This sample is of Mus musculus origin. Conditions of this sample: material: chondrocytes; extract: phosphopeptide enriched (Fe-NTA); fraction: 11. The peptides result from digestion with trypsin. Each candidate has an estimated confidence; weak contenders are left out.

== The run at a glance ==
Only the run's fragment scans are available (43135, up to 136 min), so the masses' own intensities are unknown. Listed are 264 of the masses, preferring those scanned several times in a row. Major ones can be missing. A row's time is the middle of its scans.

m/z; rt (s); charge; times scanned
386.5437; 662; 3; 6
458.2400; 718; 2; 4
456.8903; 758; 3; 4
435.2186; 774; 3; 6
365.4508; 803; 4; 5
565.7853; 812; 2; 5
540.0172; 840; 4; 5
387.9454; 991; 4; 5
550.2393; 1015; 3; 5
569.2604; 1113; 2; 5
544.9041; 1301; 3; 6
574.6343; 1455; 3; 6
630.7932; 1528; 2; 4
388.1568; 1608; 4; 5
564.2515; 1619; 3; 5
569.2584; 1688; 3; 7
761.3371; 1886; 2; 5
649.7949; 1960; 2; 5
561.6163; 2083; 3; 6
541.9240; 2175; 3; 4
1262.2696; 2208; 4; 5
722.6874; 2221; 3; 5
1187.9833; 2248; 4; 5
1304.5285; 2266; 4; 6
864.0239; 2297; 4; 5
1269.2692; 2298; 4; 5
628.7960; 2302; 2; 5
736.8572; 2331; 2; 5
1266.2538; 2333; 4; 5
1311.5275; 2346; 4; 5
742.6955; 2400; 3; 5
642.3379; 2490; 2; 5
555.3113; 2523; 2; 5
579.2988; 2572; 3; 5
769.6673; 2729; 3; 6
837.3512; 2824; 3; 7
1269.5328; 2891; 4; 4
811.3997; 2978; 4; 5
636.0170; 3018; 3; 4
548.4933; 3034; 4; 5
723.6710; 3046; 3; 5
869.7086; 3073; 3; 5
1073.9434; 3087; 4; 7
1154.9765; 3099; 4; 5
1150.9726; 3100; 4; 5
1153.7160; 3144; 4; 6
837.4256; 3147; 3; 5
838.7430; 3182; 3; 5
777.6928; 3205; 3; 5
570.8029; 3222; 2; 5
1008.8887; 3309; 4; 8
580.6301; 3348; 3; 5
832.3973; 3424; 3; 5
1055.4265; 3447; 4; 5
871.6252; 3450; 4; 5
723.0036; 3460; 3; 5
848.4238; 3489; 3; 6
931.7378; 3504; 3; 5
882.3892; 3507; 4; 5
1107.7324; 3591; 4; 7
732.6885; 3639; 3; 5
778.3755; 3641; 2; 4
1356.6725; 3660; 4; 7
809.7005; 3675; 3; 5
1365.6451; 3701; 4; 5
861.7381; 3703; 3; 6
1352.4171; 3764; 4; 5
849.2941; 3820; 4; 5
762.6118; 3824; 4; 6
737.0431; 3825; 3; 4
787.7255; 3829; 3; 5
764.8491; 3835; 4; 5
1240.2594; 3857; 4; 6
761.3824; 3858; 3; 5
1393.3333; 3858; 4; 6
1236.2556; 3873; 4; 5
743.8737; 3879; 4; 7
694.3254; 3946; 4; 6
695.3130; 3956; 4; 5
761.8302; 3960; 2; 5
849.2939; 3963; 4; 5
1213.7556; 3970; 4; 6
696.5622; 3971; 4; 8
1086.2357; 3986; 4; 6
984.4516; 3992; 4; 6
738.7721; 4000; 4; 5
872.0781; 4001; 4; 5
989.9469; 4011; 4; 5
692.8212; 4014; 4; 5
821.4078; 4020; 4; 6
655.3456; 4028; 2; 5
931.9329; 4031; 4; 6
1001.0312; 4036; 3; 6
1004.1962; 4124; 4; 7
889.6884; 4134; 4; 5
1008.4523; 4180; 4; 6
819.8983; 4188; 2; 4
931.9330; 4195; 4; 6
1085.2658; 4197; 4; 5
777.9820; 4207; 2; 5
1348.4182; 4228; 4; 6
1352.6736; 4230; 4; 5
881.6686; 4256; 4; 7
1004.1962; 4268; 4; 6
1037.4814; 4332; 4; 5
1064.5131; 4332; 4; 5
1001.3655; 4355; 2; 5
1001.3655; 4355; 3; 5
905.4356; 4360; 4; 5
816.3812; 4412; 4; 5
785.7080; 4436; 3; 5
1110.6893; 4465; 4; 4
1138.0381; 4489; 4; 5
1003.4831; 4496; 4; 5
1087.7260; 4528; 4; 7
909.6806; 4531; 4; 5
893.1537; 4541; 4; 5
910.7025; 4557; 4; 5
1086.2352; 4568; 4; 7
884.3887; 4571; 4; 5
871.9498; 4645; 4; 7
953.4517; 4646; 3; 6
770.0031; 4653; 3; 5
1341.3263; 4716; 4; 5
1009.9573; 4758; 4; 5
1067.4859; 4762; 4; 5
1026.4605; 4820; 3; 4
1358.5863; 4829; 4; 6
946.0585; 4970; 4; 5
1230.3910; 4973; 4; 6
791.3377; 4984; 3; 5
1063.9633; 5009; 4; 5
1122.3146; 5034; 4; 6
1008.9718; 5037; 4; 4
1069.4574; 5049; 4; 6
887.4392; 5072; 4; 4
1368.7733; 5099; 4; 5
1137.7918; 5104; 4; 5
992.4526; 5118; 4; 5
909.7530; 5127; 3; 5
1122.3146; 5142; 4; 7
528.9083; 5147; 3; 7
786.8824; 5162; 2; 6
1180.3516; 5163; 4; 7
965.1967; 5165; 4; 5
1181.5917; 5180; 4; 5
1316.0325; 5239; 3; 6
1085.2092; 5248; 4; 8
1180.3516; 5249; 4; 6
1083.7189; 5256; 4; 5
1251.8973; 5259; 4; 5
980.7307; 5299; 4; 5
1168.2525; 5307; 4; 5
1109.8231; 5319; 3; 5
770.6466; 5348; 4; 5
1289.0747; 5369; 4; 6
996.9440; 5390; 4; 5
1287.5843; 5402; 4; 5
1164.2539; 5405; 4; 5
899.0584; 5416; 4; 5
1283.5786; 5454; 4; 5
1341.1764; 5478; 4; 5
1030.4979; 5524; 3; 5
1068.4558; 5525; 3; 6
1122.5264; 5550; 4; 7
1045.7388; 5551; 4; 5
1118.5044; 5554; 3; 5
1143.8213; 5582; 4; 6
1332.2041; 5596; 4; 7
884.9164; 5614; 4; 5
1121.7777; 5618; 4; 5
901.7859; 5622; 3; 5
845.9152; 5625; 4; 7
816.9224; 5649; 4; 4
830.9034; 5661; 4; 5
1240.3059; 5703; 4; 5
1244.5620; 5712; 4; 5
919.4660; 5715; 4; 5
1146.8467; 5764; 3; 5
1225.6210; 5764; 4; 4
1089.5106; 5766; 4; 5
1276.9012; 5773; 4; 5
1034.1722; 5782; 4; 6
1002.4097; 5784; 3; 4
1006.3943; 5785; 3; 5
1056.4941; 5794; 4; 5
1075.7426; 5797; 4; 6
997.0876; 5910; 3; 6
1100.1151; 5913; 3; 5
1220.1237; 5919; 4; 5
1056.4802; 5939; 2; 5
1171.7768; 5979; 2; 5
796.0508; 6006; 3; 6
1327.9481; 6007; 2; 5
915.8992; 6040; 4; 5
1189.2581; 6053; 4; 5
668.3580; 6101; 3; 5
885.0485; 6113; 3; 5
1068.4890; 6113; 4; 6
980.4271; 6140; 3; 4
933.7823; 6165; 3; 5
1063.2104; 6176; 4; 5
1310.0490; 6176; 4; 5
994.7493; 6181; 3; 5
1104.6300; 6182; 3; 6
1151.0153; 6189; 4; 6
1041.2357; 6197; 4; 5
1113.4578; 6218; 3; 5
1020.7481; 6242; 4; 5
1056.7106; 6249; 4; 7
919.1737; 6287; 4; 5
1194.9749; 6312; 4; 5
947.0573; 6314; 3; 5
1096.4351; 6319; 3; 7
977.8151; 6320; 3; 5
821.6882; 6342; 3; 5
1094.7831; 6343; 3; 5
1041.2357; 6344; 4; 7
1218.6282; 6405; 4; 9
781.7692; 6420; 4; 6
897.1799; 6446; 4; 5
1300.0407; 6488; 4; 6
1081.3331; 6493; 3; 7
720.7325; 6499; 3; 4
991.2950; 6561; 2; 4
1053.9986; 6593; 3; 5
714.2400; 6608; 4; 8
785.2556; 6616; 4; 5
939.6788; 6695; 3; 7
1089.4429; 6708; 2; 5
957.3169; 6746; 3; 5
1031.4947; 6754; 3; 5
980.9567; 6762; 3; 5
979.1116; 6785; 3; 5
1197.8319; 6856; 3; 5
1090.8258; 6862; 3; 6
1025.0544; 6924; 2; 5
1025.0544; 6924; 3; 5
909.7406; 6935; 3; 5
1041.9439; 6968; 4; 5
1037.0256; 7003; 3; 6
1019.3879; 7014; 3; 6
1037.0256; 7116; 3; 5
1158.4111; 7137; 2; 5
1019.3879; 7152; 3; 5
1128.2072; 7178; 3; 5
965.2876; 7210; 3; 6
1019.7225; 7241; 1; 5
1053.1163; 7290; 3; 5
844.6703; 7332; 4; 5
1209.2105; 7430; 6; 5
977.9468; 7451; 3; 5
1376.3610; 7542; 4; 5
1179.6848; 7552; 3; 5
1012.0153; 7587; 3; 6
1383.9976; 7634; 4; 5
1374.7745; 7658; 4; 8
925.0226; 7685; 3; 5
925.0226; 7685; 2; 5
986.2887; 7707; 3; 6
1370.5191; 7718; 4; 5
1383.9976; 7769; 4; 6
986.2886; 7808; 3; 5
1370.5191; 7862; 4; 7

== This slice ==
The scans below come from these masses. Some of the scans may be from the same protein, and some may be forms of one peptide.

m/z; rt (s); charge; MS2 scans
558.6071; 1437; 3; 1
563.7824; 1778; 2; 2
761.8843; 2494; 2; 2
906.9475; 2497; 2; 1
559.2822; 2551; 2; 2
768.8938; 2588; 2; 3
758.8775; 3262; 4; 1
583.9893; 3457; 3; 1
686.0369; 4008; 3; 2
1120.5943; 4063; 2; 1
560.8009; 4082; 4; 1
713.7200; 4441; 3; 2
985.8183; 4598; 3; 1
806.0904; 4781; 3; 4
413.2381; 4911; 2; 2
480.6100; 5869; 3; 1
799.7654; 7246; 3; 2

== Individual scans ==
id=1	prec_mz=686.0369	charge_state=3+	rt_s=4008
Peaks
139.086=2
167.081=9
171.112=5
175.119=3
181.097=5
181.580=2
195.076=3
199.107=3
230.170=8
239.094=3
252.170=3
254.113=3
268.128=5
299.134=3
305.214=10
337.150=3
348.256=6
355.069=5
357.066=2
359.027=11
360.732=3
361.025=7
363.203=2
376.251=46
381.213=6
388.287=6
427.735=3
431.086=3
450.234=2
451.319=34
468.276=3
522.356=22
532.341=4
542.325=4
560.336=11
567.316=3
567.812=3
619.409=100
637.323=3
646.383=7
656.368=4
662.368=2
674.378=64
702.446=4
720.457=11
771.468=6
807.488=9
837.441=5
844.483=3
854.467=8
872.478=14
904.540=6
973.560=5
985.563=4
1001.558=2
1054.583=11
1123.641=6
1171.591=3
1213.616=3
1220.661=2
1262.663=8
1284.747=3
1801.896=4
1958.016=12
Likeliest peptide: [+304.2071]-APSNPTLS[+79.9663]PSTPAK[+304.2071] (secure, 99%)
From: Myb-binding protein 1A (Mybbp1a, Q7TPV4)
Explained peaks: internal-PT-CO (171.112), internal-PT-H2O (181.097), internal-PT (199.107), internal-PSN (299.134), whole tag (305.214), a1+ (348.256), y4++ (360.732), b1+ (376.251), y1+ (451.319), y2+ (522.356), a3+ (532.341), b3-H2O+ (542.325), b3+ (560.336), y3+ (619.409), a4+ (646.383), b4-H2O+ (656.368), b4+ (674.378), y4-H2O+ (702.446), y4+ (720.457), y5+ (807.488), a6+ (844.483), b6-H2O+ (854.467), b6+ (872.478), y6+ (904.540), y7-H3PO4+ (973.560), b7+ (985.563), b8-H3PO4+ (1054.583), y10-H3PO4+ (1284.747)

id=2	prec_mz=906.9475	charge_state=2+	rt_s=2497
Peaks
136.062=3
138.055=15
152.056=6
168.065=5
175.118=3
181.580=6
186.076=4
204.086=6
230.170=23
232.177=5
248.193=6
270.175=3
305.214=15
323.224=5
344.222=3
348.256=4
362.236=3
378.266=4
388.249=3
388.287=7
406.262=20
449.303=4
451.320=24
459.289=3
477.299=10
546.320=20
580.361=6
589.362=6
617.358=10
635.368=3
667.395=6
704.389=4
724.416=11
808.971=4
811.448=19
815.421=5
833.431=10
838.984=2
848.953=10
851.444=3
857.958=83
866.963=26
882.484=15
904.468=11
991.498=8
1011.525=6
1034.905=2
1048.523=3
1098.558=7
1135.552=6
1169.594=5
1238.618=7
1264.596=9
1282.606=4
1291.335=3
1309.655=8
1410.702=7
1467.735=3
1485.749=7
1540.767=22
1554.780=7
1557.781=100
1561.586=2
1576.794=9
Likeliest peptide: [+304.2071]-TAS[+79.9663]ASEASGSEK[+304.2071] (secure, 99%)
From: Scavenger receptor class F member 2 (Scarf2, P59222)
Explained peaks: whole tag (305.214), a1+ (378.266), b1+ (406.262), a2+ (449.303), y1+ (451.320), b2-H2O+ (459.289), b2+ (477.299), b3-H3PO4+ (546.320), y2+ (580.361), b4-H3PO4+ (617.358), y3+ (667.395), b5-H3PO4+ (704.389), y4+ (724.416), y5+ (811.448), b6-H3PO4+ (833.431), parent-H3PO4++ (857.958), y6+ (882.484), b7-H3PO4+ (904.468), b8-H3PO4+ (991.498), y7+ (1011.525), b9-H3PO4+ (1048.523), y8+ (1098.558), b10-H3PO4+ (1135.552), y9+ (1169.594), y10-H3PO4+ (1238.618), b11-H3PO4+ (1264.596), y11-H3PO4+ (1309.655)

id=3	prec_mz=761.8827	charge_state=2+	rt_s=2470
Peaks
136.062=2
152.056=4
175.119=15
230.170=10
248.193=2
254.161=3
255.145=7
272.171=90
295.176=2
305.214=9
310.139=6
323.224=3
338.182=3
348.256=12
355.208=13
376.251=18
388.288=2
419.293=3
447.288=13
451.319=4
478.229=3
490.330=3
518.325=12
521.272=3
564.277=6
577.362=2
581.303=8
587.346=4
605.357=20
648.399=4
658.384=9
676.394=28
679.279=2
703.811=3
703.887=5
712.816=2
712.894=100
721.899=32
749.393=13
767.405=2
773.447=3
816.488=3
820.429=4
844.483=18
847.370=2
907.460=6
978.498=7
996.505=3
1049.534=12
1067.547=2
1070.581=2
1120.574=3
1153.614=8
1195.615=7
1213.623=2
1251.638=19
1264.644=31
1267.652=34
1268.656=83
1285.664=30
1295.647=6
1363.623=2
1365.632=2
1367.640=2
Likeliest peptide: [+304.2071]-AAASAPAPET[+79.9663]PR (secure, 99%)
From: Scavenger receptor class F member 2 (Scarf2, P59222)
Explained peaks: y1+ (175.119), y2-H2O+ (254.161), y2-NH3+ (255.145), y2+ (272.171), whole tag (305.214), a1+ (348.256), y3-H3PO4+ (355.208), b1+ (376.251), a2+ (419.293), b2+ (447.288), a3+ (490.330), b3+ (518.325), a4+ (577.362), y5-H3PO4+ (581.303), b4-H2O+ (587.346), b4+ (605.357), a5+ (648.399), b5-H2O+ (658.384), b5+ (676.394), y5+ (679.279), parent-H3PO4++ (712.894), y7-H3PO4+ (749.393), b6+ (773.447), a7+ (816.488), y8-H3PO4+ (820.429), b7+ (844.483), y7+ (847.370), y9-H3PO4+ (907.460), y10-H3PO4+ (978.498), y11-H3PO4+ (1049.534), b9+ (1070.581), b10-H3PO4+ (1153.614)

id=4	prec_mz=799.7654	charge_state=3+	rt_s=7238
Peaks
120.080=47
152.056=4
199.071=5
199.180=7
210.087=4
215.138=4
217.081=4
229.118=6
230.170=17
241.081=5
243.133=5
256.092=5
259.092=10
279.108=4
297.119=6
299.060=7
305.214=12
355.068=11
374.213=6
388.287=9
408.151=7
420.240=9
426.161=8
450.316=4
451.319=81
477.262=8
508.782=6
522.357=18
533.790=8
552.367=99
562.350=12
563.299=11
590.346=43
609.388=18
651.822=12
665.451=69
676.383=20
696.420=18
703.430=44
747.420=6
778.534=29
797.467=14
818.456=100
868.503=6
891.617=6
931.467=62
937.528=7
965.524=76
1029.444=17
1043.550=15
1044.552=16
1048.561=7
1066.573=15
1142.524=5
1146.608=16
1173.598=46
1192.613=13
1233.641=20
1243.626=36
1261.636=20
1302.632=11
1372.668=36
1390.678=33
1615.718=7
Likeliest peptide: [+304.2071]-DGIIDFTS[+79.9663]GSELLITK[+304.2071] (uncertain, 55%); [+304.2071]-DGIIDFTSGS[+79.9663]ELLITK[+304.2071] (uncertain, 40%)
The fragments leave the site open.
From: Unconventional myosin-Ic (Myo1c, Q9WTI7)
Explained peaks (best match): imm F (120.080), internal-SE-H2O (199.071), internal-IT (215.138), internal-SE (217.081), internal-ID (229.118), internal-EL (243.133), whole tag (305.214), b1+ (420.240), y1+ (451.319), b2+ (477.262), y2+ (552.367), a3+ (562.350), b3+ (590.346), y3+ (665.451), b4+ (703.430), y4+ (778.534), b5+ (818.456), y5+ (891.617), a6+ (937.528), b6+ (965.524), b7-H2O+ (1048.561), b7+ (1066.573), b9-H3PO4+ (1192.613)

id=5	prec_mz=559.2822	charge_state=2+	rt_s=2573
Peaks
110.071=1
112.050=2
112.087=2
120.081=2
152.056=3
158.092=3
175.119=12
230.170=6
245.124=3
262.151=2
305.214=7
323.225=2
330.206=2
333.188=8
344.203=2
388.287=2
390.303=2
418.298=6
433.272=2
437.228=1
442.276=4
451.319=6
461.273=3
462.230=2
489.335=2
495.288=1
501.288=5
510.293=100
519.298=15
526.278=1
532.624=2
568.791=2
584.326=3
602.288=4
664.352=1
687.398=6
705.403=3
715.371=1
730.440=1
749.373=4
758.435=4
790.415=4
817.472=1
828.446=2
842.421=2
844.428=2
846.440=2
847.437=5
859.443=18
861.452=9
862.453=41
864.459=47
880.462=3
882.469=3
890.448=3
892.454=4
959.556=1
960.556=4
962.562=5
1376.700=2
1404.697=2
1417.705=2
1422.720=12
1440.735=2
Likeliest peptide: [+304.2071]-IAS[+79.9663]EASR (secure, 99%)
From: Histone H2B type 1-F/J/L (H2bc7, P10853) (or a close relative)
Explained peaks: imm R-NH3 (112.087), y1-NH3+ (158.092), y1+ (175.119), y2-NH3+ (245.124), y2+ (262.151), whole tag (305.214), y3+ (333.188), a1+ (390.303), b1+ (418.298), y4+ (462.230), b2+ (489.335), parent-H3PO4++ (510.293), y6-H3PO4+ (602.288), b4-H3PO4+ (687.398), b5-H3PO4+ (758.435)

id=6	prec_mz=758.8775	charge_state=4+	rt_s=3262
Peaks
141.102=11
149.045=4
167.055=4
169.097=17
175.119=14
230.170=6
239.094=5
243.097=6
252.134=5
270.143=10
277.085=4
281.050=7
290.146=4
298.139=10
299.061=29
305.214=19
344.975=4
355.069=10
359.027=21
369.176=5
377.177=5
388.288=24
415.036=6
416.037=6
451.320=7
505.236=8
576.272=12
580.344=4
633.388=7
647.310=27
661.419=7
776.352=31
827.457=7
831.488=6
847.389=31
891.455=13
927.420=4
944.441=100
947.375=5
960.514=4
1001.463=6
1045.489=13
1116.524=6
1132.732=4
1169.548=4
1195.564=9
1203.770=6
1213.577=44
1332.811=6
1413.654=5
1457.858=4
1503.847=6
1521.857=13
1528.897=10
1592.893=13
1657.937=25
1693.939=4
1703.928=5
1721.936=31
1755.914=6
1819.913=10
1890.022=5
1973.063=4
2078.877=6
Likeliest peptide: [+42.0106]-AEM[+15.9949]K[+304.2071]S[+79.9663]PTK[+304.2071]AEPATPAEAAQSDR (probable, 95%)
From: Myb-binding protein 1A (Mybbp1a, Q7TPV4)
Explained peaks: internal-PA-CO (141.102), internal-PA (169.097), y1+ (175.119), b2+ (243.097), internal-PAT-H2O (252.134), internal-PAT (270.143), internal-EM[+15.9949] (277.085), y2+ (290.146), internal-AEP (298.139), whole tag (305.214), internal-AEPA (369.176), y3+ (377.177), y4+ (505.236), y5+ (576.272), internal-M[+15.9949]K[+304.2071] (580.344), internal-K[+304.2071]AE (633.388), y6+ (647.310), y7+ (776.352), internal-PTK[+304.2071]AE (831.488), y8+ (847.389), b5-H3PO4+ (891.455), y9-NH3+ (927.420), y9+ (944.441), y10+ (1045.489), y11+ (1116.524), y12-H2O+ (1195.564), y12+ (1213.577), y14+ (1413.654), b8-H3PO4+ (1521.857), b9-H3PO4+ (1592.893), b10-H3PO4+ (1721.936), b10-CH4SO+ (1755.914), b10+ (1819.913), b12-H3PO4+ (1890.022)

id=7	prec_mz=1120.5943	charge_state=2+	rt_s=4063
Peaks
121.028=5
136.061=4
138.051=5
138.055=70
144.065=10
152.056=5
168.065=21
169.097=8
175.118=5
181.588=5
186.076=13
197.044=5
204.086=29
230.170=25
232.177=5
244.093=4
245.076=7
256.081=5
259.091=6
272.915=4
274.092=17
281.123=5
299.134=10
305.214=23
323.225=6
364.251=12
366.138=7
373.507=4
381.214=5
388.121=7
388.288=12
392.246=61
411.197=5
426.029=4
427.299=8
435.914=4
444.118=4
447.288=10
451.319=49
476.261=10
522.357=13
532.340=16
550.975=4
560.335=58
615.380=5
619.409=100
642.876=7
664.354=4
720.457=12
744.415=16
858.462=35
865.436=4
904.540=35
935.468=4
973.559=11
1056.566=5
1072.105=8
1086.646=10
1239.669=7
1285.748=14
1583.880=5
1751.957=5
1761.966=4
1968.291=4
Against scan 1, the neutral mass is about 184.09 Da heavier. The peaks in common include scan 1's y1+, y2+, y3+, y4+ and y6+. Shifted by that mass: scan 1's b1+ to 560.335 (b3+ here), b3+ to 744.415 (b5+ here), b4+ to 858.462 (b6+ here), b6+ to 1056.566 (b8+ here).
Likeliest peptide: [+304.2071]-SPAPSNPTLS[+79.9663]PSTPAK[+304.2071] (secure, 99%)
From: Myb-binding protein 1A (Mybbp1a, Q7TPV4)
Explained peaks: internal-PA (169.097), internal-PSN-H2O (281.123), internal-PSN (299.134), whole tag (305.214), a1+ (364.251), b1+ (392.246), y1+ (451.319), y2+ (522.357), a3+ (532.340), b3+ (560.335), y3+ (619.409), y10-H3PO4++ (642.876), y4+ (720.457), b5+ (744.415), b6+ (858.462), y6+ (904.540), y7-H3PO4+ (973.559), b8+ (1056.566), y8-H3PO4+ (1086.646)

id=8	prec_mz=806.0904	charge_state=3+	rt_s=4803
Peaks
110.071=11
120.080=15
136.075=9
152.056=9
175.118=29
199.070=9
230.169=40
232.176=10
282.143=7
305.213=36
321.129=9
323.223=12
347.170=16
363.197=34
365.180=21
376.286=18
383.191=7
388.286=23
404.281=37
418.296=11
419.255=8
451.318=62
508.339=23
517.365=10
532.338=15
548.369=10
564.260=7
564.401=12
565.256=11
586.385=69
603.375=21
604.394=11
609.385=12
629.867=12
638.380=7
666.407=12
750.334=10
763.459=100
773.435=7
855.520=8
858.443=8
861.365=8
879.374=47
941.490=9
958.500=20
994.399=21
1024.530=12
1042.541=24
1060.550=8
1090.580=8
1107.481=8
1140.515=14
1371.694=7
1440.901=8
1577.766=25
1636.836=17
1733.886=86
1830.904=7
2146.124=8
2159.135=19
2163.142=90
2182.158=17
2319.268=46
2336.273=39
Likeliest peptide: [+304.2071]-NLAT[+79.9663]SADTPPSTIPGTGK[+304.2071] (uncertain, 45%); [+304.2071]-NLATS[+79.9663]ADTPPSTIPGTGK[+304.2071] (outside chance, 35%); [+304.2071]-NLATSADT[+79.9663]PPSTIPGTGK[+304.2071] (outside chance, 15%)
The fragments leave the site open.
From: Serine/threonine-protein kinase SMG1 (Smg1, Q8BKX6)
Explained peaks (best match): internal-PPS (282.143), whole tag (305.213), internal-TPPS (383.191), b1+ (419.255), y1+ (451.318), y2+ (508.339), b2+ (532.338), b3+ (603.375), y3+ (609.385), y10++ (629.867), y4+ (666.407), y5+ (763.459), b8-H3PO4+ (1060.550), b8-H2O+ (1140.515)

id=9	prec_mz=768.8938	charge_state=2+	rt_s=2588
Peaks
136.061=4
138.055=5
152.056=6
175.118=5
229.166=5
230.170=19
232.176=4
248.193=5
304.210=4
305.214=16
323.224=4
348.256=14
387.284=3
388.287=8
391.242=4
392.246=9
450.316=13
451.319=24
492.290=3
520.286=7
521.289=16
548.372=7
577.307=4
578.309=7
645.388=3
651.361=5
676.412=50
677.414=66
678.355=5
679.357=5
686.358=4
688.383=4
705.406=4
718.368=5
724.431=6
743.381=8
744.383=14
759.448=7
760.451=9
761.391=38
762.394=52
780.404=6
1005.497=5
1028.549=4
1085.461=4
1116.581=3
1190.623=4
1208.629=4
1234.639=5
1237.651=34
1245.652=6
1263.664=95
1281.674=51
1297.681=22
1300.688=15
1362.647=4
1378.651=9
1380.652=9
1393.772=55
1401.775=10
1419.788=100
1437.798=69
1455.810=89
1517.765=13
Likeliest peptide: [+304.2071]-SEGTT[+79.9663]PEK[+304.2071] (secure, 99%)
From: Myb-binding protein 1A (Mybbp1a, Q7TPV4)
Explained peaks: whole tag (305.214), b1+ (392.246), y1+ (451.319), b2+ (521.289), b3+ (578.309), a4+ (651.361), y3+ (677.414), b4+ (679.357), y4-H3PO4+ (760.451), b5-H3PO4+ (762.394)

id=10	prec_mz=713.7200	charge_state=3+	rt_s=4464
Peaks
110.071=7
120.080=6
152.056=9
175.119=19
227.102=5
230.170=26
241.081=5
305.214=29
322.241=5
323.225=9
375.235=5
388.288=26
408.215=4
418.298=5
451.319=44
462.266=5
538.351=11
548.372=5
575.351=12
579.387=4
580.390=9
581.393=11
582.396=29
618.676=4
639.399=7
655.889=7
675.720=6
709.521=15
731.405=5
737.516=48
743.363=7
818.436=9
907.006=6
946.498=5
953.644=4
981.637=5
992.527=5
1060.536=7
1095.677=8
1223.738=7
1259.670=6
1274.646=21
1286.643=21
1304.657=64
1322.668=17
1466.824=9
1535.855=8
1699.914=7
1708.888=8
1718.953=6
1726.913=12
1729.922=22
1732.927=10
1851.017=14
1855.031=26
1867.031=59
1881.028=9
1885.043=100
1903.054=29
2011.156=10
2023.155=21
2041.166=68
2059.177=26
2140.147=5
Likeliest peptide: [+304.2071]-K[+304.2071]PFNQSSS[+79.9663]LSSLR (uncertain, 60%); [+304.2071]-K[+304.2071]PFNQSS[+79.9663]SLSSLR (outside chance, 35%)
The fragments leave the site open.
From: Rho guanine nucleotide exchange factor TIAM2 (Tiam2, Q6ZPF3)
Explained peaks (best match): imm F (120.080), y1+ (175.119), whole tag (305.214), y3+ (375.235), y4+ (462.266), y5+ (575.351), b6++ (655.889), a1+ (709.521), y7-H3PO4+ (731.405), b1+ (737.516), y8-H3PO4+ (818.436), y9-H3PO4+ (946.498), a3+ (953.644), b3+ (981.637), y10-H3PO4+ (1060.536), b4+ (1095.677), b5+ (1223.738), y12-H3PO4+ (1304.657), b8-H3PO4+ (1466.824)

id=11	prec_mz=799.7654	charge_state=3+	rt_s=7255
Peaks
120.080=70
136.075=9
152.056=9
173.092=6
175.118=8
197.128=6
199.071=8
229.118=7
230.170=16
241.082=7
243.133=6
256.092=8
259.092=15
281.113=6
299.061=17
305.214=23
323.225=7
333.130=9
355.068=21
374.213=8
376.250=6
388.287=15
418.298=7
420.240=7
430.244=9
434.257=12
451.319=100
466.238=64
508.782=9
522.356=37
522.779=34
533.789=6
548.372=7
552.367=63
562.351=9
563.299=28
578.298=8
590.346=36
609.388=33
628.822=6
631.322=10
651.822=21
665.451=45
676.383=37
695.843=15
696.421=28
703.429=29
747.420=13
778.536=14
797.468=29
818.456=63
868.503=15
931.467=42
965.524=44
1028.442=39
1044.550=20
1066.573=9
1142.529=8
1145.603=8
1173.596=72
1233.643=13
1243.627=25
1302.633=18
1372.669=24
Likeliest peptide: [+304.2071]-DGIIDFTSGS[+79.9663]ELLITK[+304.2071] (uncertain, 50%); [+304.2071]-DGIIDFTS[+79.9663]GSELLITK[+304.2071] (uncertain, 45%)
The fragments leave the site open.
From: Unconventional myosin-Ic (Myo1c, Q9WTI7)
Explained peaks (best match): imm F (120.080), whole tag (305.214), b1+ (420.240), y1+ (451.319), y2+ (552.367), a3+ (562.351), b3+ (590.346), y3+ (665.451), b4+ (703.429), y4+ (778.536), b5+ (818.456), b6+ (965.524), b7+ (1066.573)

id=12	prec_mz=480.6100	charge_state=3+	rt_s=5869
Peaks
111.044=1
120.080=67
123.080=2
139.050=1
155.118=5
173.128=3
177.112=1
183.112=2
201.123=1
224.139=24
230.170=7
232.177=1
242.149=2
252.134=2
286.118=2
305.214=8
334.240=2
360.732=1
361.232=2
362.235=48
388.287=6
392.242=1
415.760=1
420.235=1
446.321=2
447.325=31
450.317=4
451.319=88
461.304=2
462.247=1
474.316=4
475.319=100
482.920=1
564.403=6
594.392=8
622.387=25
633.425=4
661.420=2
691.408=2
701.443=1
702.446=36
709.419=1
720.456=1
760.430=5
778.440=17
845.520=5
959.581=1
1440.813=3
Likeliest peptide: [+304.2071]-GIFSS[+79.9663]LK[+304.2071] (probable, 90%)
From: Rho guanine nucleotide exchange factor TIAM2 (Tiam2, Q6ZPF3)
Explained peaks: imm F (120.080), whole tag (305.214), a1+ (334.240), y4-H3PO4++ (360.732), b1+ (362.235), a2+ (447.325), y1+ (451.319), b2+ (475.319), y2+ (564.403), a3+ (594.392), b3+ (622.387), y3-H3PO4+ (633.425), b4-H2O+ (691.408), b4+ (709.419), y4-H3PO4+ (720.456), b5-H3PO4+ (778.440)

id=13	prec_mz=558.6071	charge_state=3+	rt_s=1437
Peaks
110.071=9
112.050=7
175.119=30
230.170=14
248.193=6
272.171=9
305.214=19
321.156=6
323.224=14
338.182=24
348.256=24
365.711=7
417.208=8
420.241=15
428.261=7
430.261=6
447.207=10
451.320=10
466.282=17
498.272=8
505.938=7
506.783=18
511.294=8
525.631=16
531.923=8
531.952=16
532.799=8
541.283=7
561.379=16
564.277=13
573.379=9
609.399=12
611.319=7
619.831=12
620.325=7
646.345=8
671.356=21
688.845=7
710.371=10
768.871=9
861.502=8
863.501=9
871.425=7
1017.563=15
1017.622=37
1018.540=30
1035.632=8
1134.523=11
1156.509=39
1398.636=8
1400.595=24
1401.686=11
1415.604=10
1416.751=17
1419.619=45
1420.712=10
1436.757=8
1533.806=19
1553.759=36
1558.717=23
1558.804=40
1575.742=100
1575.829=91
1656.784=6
Likeliest peptide: [+304.2071]-RGPDRGS[+79.9663]PEYR (probable, 90%)
From: CCAAT/enhancer-binding protein delta (Cebpd, Q00322)
Explained peaks: y1+ (175.119), whole tag (305.214), y2-NH3+ (321.156), y2+ (338.182), b4++ (365.711), b7-H3PO4++ (506.783), y4+ (564.277), b9-H3PO4++ (619.831)

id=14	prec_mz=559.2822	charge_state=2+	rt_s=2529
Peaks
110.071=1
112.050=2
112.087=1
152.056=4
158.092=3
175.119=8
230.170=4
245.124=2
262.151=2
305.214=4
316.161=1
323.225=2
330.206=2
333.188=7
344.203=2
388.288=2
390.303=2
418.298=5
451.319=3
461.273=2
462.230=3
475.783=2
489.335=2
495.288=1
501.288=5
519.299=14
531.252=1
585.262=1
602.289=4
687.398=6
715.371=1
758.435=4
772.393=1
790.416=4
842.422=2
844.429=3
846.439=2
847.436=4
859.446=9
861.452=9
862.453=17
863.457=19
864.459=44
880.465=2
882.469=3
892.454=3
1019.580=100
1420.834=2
Same precursor as scan 5. The peaks in common include that scan's b1+, b2+, y1+, y2+, y3+ and y4+.
Likeliest peptide: [+304.2071]-IAS[+79.9663]EASR (probable, 95%)
From: Histone H2B type 1-F/J/L (H2bc7, P10853) (or a close relative)
Explained peaks: imm R-NH3 (112.087), y1-NH3+ (158.092), y1+ (175.119), y2-NH3+ (245.124), y2+ (262.151), whole tag (305.214), y3-NH3+ (316.161), y3+ (333.188), a1+ (390.303), b1+ (418.298), y4+ (462.230), b2+ (489.335), y5-H3PO4+ (531.252), y6-H3PO4+ (602.289), b4-H3PO4+ (687.398), b5-H3PO4+ (758.435)

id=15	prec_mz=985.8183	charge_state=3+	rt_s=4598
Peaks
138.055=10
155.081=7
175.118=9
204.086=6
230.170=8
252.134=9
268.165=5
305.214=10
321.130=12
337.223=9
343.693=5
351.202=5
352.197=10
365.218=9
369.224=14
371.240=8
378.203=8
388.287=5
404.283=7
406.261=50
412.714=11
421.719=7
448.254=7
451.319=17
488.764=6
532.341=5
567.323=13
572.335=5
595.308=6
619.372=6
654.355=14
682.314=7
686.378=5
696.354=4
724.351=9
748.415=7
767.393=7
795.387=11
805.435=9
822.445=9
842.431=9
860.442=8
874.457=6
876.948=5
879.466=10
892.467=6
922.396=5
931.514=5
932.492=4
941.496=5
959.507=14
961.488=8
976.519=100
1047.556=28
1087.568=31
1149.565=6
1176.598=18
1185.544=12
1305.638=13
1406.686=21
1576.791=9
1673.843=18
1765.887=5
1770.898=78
Likeliest peptide: [+304.2071]-TPS[+79.9663]NSSVQPPGLTEEAPGPASPTPPR (favoured, 80%); [+304.2071]-TPSNS[+79.9663]SVQPPGLTEEAPGPASPTPPR (outside chance, 10%); [+304.2071]-TPSNSS[+79.9663]VQPPGLTEEAPGPASPTPPR (outside chance, 10%)
The fragments leave the site open.
From: Scavenger receptor class F member 2 (Scarf2, P59222)
Explained peaks (best match): internal-PG (155.081), y1+ (175.118), internal-PPG (252.134), internal-PGL (268.165), whole tag (305.214), y3-NH3+ (352.197), internal-PPGL (365.218), y3+ (369.224), b1+ (406.261), y10++ (488.764), y5+ (567.323), b3-H3PO4+ (572.335), internal-PPGLTE (595.308), y6+ (654.355), b4-H3PO4+ (686.378), y8+ (822.445), b6-H3PO4+ (860.442), y18-H2O++ (876.948), y9+ (879.466), b7-H3PO4+ (959.507), y10+ (976.519), y11+ (1047.556), b8-H3PO4+ (1087.568), y12+ (1176.598), b8+ (1185.544), y13+ (1305.638), y14+ (1406.686), y16+ (1576.791), y17+ (1673.843), y18+ (1770.898)

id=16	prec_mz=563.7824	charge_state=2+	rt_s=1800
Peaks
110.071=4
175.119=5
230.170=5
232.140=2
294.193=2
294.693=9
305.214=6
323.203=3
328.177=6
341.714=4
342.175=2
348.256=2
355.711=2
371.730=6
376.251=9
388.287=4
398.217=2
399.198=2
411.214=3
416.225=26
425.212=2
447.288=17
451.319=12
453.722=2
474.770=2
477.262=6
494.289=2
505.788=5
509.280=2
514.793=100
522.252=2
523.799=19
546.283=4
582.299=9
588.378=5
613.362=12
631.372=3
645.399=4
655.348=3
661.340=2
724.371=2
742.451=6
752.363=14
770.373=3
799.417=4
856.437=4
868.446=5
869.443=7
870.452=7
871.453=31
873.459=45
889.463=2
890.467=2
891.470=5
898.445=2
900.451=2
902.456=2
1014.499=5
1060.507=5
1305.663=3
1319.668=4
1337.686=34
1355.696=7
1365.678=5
Likeliest peptide: [+304.2071]-AAPS[+79.9663]PSGR (secure, 99%)
From: Scavenger receptor class F member 2 (Scarf2, P59222)
Explained peaks: y1+ (175.119), y2+ (232.140), whole tag (305.214), a1+ (348.256), b1+ (376.251), y4-H2O+ (398.217), y4-NH3+ (399.198), y4+ (416.225), b2+ (447.288), parent-H3PO4++ (514.793), y6-H3PO4+ (582.299), b4-H3PO4+ (613.362)

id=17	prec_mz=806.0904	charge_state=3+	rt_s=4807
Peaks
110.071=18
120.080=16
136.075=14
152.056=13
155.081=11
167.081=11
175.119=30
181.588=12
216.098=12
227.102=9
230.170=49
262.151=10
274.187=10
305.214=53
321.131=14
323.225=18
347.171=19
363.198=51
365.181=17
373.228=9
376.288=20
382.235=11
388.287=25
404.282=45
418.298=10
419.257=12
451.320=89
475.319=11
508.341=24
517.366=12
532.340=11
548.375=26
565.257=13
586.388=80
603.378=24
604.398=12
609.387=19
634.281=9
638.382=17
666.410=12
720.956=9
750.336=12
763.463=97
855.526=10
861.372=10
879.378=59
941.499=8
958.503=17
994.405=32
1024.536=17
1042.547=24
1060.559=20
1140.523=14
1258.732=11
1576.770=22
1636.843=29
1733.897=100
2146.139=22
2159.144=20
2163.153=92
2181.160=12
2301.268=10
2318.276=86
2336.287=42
Likeliest peptide: [+304.2071]-NLAT[+79.9663]SADTPPSTIPGTGK[+304.2071] (uncertain, 60%); [+304.2071]-NLATS[+79.9663]ADTPPSTIPGTGK[+304.2071] (outside chance, 35%)
The fragments leave the site open.
From: Serine/threonine-protein kinase SMG1 (Smg1, Q8BKX6)
Explained peaks (best match): internal-GTG (216.098), whole tag (305.214), y5-H2O++ (373.228), y5++ (382.235), b1+ (419.257), y1+ (451.320), y2+ (508.341), b2+ (532.340), b3+ (603.378), y3+ (609.387), y4+ (666.410), y5+ (763.463), b8-H3PO4+ (1060.559), b8-H2O+ (1140.523), y10+ (1258.732)

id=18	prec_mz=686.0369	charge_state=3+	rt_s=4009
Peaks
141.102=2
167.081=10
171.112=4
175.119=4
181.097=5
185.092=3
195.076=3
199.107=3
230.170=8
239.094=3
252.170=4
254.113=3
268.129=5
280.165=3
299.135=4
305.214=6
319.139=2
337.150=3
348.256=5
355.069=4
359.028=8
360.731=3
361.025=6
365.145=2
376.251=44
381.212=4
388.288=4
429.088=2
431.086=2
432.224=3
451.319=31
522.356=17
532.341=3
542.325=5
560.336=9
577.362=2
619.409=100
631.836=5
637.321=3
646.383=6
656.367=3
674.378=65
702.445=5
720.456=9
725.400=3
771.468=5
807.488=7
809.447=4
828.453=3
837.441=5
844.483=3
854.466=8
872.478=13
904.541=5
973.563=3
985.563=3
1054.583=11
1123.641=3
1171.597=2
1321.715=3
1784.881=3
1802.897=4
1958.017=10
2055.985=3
Same precursor as scan 1 and at about the same time. Recurring here: scan 1's b7+, y1+, y2+, y3+, y4+, y4++, y5+ and y6+.
Likeliest peptide: [+304.2071]-APSNPTLS[+79.9663]PSTPAK[+304.2071] (secure, 99%)
From: Myb-binding protein 1A (Mybbp1a, Q7TPV4)
Explained peaks: internal-PS-H2O (167.081), internal-PT-CO (171.112), internal-PT-H2O (181.097), internal-PS (185.092), internal-PT (199.107), internal-PSN (299.135), whole tag (305.214), a1+ (348.256), y4++ (360.731), b1+ (376.251), y1+ (451.319), y2+ (522.356), a3+ (532.341), b3-H2O+ (542.325), b3+ (560.336), y3+ (619.409), a4+ (646.383), b4-H2O+ (656.367), b4+ (674.378), y4-H2O+ (702.445), y4+ (720.456), y5+ (807.488), a6+ (844.483), b6-H2O+ (854.466), b6+ (872.478), y6+ (904.541), y7-H3PO4+ (973.563), b7+ (985.563), b8-H3PO4+ (1054.583)

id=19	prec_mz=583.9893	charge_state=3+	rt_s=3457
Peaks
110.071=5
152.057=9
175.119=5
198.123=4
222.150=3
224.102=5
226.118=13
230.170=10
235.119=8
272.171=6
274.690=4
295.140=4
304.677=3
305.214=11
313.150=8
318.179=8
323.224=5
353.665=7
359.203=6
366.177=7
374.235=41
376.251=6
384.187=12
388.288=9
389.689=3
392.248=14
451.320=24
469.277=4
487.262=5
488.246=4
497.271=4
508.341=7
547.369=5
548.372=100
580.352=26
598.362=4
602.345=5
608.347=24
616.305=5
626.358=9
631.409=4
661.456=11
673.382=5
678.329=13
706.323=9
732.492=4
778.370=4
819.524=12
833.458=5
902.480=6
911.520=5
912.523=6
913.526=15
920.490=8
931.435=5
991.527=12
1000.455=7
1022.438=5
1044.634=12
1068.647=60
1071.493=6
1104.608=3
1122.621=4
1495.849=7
Likeliest peptide: [+304.2071]-S[+79.9663]PHPQSALPK[+304.2071] (secure, 99%)
From: Myb-binding protein 1A (Mybbp1a, Q7TPV4)
Explained peaks: imm H (110.071), internal-PQ-CO (198.123), internal-PQ (226.118), internal-PH (235.119), y2++ (274.690), internal-PQS-H2O (295.140), b3-H3PO4++ (304.677), whole tag (305.214), internal-PQS (313.150), b3++ (353.665), internal-PQSA (384.187), y1+ (451.320), internal-PQSAL (497.271), y2+ (548.372), b3-H3PO4+ (608.347), y3+ (661.456), a3+ (678.329), b3+ (706.323), y4+ (732.492), y5+ (819.524), b5-H3PO4+ (833.458), b6-H3PO4+ (920.490), b5+ (931.435), b7-H3PO4+ (991.527), b6-H2O+ (1000.455), y7+ (1044.634), b7-H2O+ (1071.493), b8-H3PO4+ (1104.608)

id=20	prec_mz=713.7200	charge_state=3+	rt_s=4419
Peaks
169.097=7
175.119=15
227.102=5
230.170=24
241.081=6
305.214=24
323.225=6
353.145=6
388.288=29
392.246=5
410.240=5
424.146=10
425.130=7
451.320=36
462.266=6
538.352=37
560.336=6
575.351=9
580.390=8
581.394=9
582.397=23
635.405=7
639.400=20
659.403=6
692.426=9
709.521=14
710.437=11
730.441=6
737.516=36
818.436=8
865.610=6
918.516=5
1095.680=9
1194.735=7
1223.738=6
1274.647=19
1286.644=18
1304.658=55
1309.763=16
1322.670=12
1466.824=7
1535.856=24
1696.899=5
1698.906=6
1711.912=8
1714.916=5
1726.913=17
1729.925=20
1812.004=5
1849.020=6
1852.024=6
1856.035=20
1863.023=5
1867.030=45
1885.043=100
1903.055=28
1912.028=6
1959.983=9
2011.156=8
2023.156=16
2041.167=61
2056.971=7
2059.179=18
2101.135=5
Likeliest peptide: [+304.2071]-K[+304.2071]PFNQSSS[+79.9663]LSSLR (outside chance, 35%); [+304.2071]-K[+304.2071]PFNQS[+79.9663]SSLSSLR (outside chance, 35%); [+304.2071]-K[+304.2071]PFNQSS[+79.9663]SLSSLR (outside chance, 30%)
The fragments leave the site open.
From: Rho guanine nucleotide exchange factor TIAM2 (Tiam2, Q6ZPF3)
Explained peaks (best match): y1+ (175.119), whole tag (305.214), y4+ (462.266), y5+ (575.351), a1+ (709.521), b1+ (737.516), y8-H3PO4+ (818.436), b4+ (1095.680), b5+ (1223.738), y12-H3PO4+ (1304.658), b8-H3PO4+ (1466.824)

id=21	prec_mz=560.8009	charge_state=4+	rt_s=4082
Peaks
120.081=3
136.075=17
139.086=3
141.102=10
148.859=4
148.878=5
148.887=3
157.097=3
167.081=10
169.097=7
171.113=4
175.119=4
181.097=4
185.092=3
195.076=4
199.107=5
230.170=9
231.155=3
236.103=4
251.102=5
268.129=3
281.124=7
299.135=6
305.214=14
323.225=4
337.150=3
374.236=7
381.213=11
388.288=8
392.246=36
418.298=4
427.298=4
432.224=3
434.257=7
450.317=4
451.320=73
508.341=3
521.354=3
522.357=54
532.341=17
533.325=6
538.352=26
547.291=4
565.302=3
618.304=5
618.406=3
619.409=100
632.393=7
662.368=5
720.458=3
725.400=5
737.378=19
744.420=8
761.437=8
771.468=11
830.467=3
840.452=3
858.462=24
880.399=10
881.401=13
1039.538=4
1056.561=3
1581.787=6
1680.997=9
The same neutral mass as scan 7, at another charge and at about the same time. The peaks in common include scan 7's b1+, b5+, b6+, b8+, y1+, y2+, y3+ and y4+.
Likeliest peptide: [+304.2071]-SPAPSNPTLS[+79.9663]PSTPAK[+304.2071] (probable, 85%); [+304.2071]-SPAPSNPTLSPS[+79.9663]TPAK[+304.2071] (outside chance, 10%)
The fragments leave the site open.
From: Myb-binding protein 1A (Mybbp1a, Q7TPV4)
Explained peaks (best match): internal-PA-CO (141.102), internal-PS-CO (157.097), internal-PS-H2O (167.081), internal-PA (169.097), internal-PT-CO (171.113), internal-PT-H2O (181.097), internal-PS (185.092), internal-PT (199.107), internal-PSN-H2O (281.124), internal-PSN (299.135), whole tag (305.214), b1+ (392.246), y1+ (451.320), y2+ (522.357), a3+ (532.341), y3+ (619.409), y4+ (720.458), b5+ (744.420), a6+ (830.467), b6-H2O+ (840.452), b6+ (858.462), b8-NH3+ (1039.538), b8+ (1056.561)

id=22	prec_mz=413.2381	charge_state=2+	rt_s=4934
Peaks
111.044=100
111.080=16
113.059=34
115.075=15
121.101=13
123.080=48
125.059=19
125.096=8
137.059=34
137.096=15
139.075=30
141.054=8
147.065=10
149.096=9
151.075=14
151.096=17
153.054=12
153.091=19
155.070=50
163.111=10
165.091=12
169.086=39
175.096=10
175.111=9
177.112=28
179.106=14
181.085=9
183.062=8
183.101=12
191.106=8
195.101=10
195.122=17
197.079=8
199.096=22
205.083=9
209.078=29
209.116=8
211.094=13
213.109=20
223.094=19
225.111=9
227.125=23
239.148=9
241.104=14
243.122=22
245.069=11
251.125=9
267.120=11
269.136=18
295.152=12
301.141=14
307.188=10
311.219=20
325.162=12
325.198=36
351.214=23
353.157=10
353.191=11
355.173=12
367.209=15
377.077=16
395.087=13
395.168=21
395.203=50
Likeliest peptide: [+42.0106]-PGRAGVAR (uncertain, 60%)
From: Disintegrin and metalloproteinase domain-containing protein 19 (Adam19, O35674), if the peptide is right
Explained peaks: a3+ (325.198), b3+ (353.191)

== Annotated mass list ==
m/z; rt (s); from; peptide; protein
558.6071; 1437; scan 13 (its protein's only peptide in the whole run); [+304.2071]-RGPDRGS[+79.9663]PEYR; Cebpd (rests on one peptide)
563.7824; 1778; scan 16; [+304.2071]-AAPS[+79.9663]PSGR; Scarf2
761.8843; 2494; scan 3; [+304.2071]-AAASAPAPET[+79.9663]PR; Scarf2
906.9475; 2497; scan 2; [+304.2071]-TAS[+79.9663]ASEASGSEK[+304.2071]; Scarf2
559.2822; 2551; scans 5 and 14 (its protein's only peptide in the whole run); [+304.2071]-IAS[+79.9663]EASR; H2bc7 (or a close relative) (rests on one peptide)
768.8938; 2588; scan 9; [+304.2071]-SEGTT[+79.9663]PEK[+304.2071]; Mybbp1a
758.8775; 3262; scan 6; [+42.0106]-AEM[+15.9949]K[+304.2071]S[+79.9663]PTK[+304.2071]AEPATPAEAAQSDR; Mybbp1a
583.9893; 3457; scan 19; [+304.2071]-S[+79.9663]PHPQSALPK[+304.2071]; Mybbp1a
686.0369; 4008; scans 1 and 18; [+304.2071]-APSNPTLS[+79.9663]PSTPAK[+304.2071]; Mybbp1a
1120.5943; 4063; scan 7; [+304.2071]-SPAPSNPTLS[+79.9663]PSTPAK[+304.2071]; Mybbp1a
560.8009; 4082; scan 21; [+304.2071]-SPAPSNPTLS[+79.9663]PSTPAK[+304.2071] (site uncertain); Mybbp1a
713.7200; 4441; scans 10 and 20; [+304.2071]-K[+304.2071]PFNQSSS[+79.9663]LSSLR (site uncertain); Tiam2
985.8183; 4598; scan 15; [+304.2071]-TPS[+79.9663]NSSVQPPGLTEEAPGPASPTPPR (site uncertain); Scarf2
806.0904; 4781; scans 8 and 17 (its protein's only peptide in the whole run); [+304.2071]-NLAT[+79.9663]SADTPPSTIPGTGK[+304.2071] (site uncertain); Smg1 (rests on one peptide)
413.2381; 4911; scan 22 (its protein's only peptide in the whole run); [+42.0106]-PGRAGVAR (uncertain); Adam19, if the peptide is right (rests on one peptide)
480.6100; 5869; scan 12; [+304.2071]-GIFSS[+79.9663]LK[+304.2071]; Tiam2
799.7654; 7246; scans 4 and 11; [+304.2071]-DGIIDFTS[+79.9663]GSELLITK[+304.2071] (site uncertain); Myo1c

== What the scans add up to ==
- Scans 1, 6, 7, 9, 18, 19 and 21: 5 peptides of Myb-binding protein 1A (Mybbp1a, Q7TPV4). These scans cover residues 2-23, 1187-1194, 1244-1259 and 1303-1312 of its 1344 residues.
- Scans 2, 3, 15 and 16: 4 peptides of Scavenger receptor class F member 2 (Scarf2, P59222). These scans cover residues 680-687, 690-715 and 780-803 of its 833 residues.
- Scans 10, 12 and 20: 2 peptides of Rho guanine nucleotide exchange factor TIAM2 (Tiam2, Q6ZPF3). These scans cover residues 285-297 and 761-767 of its 1715 residues.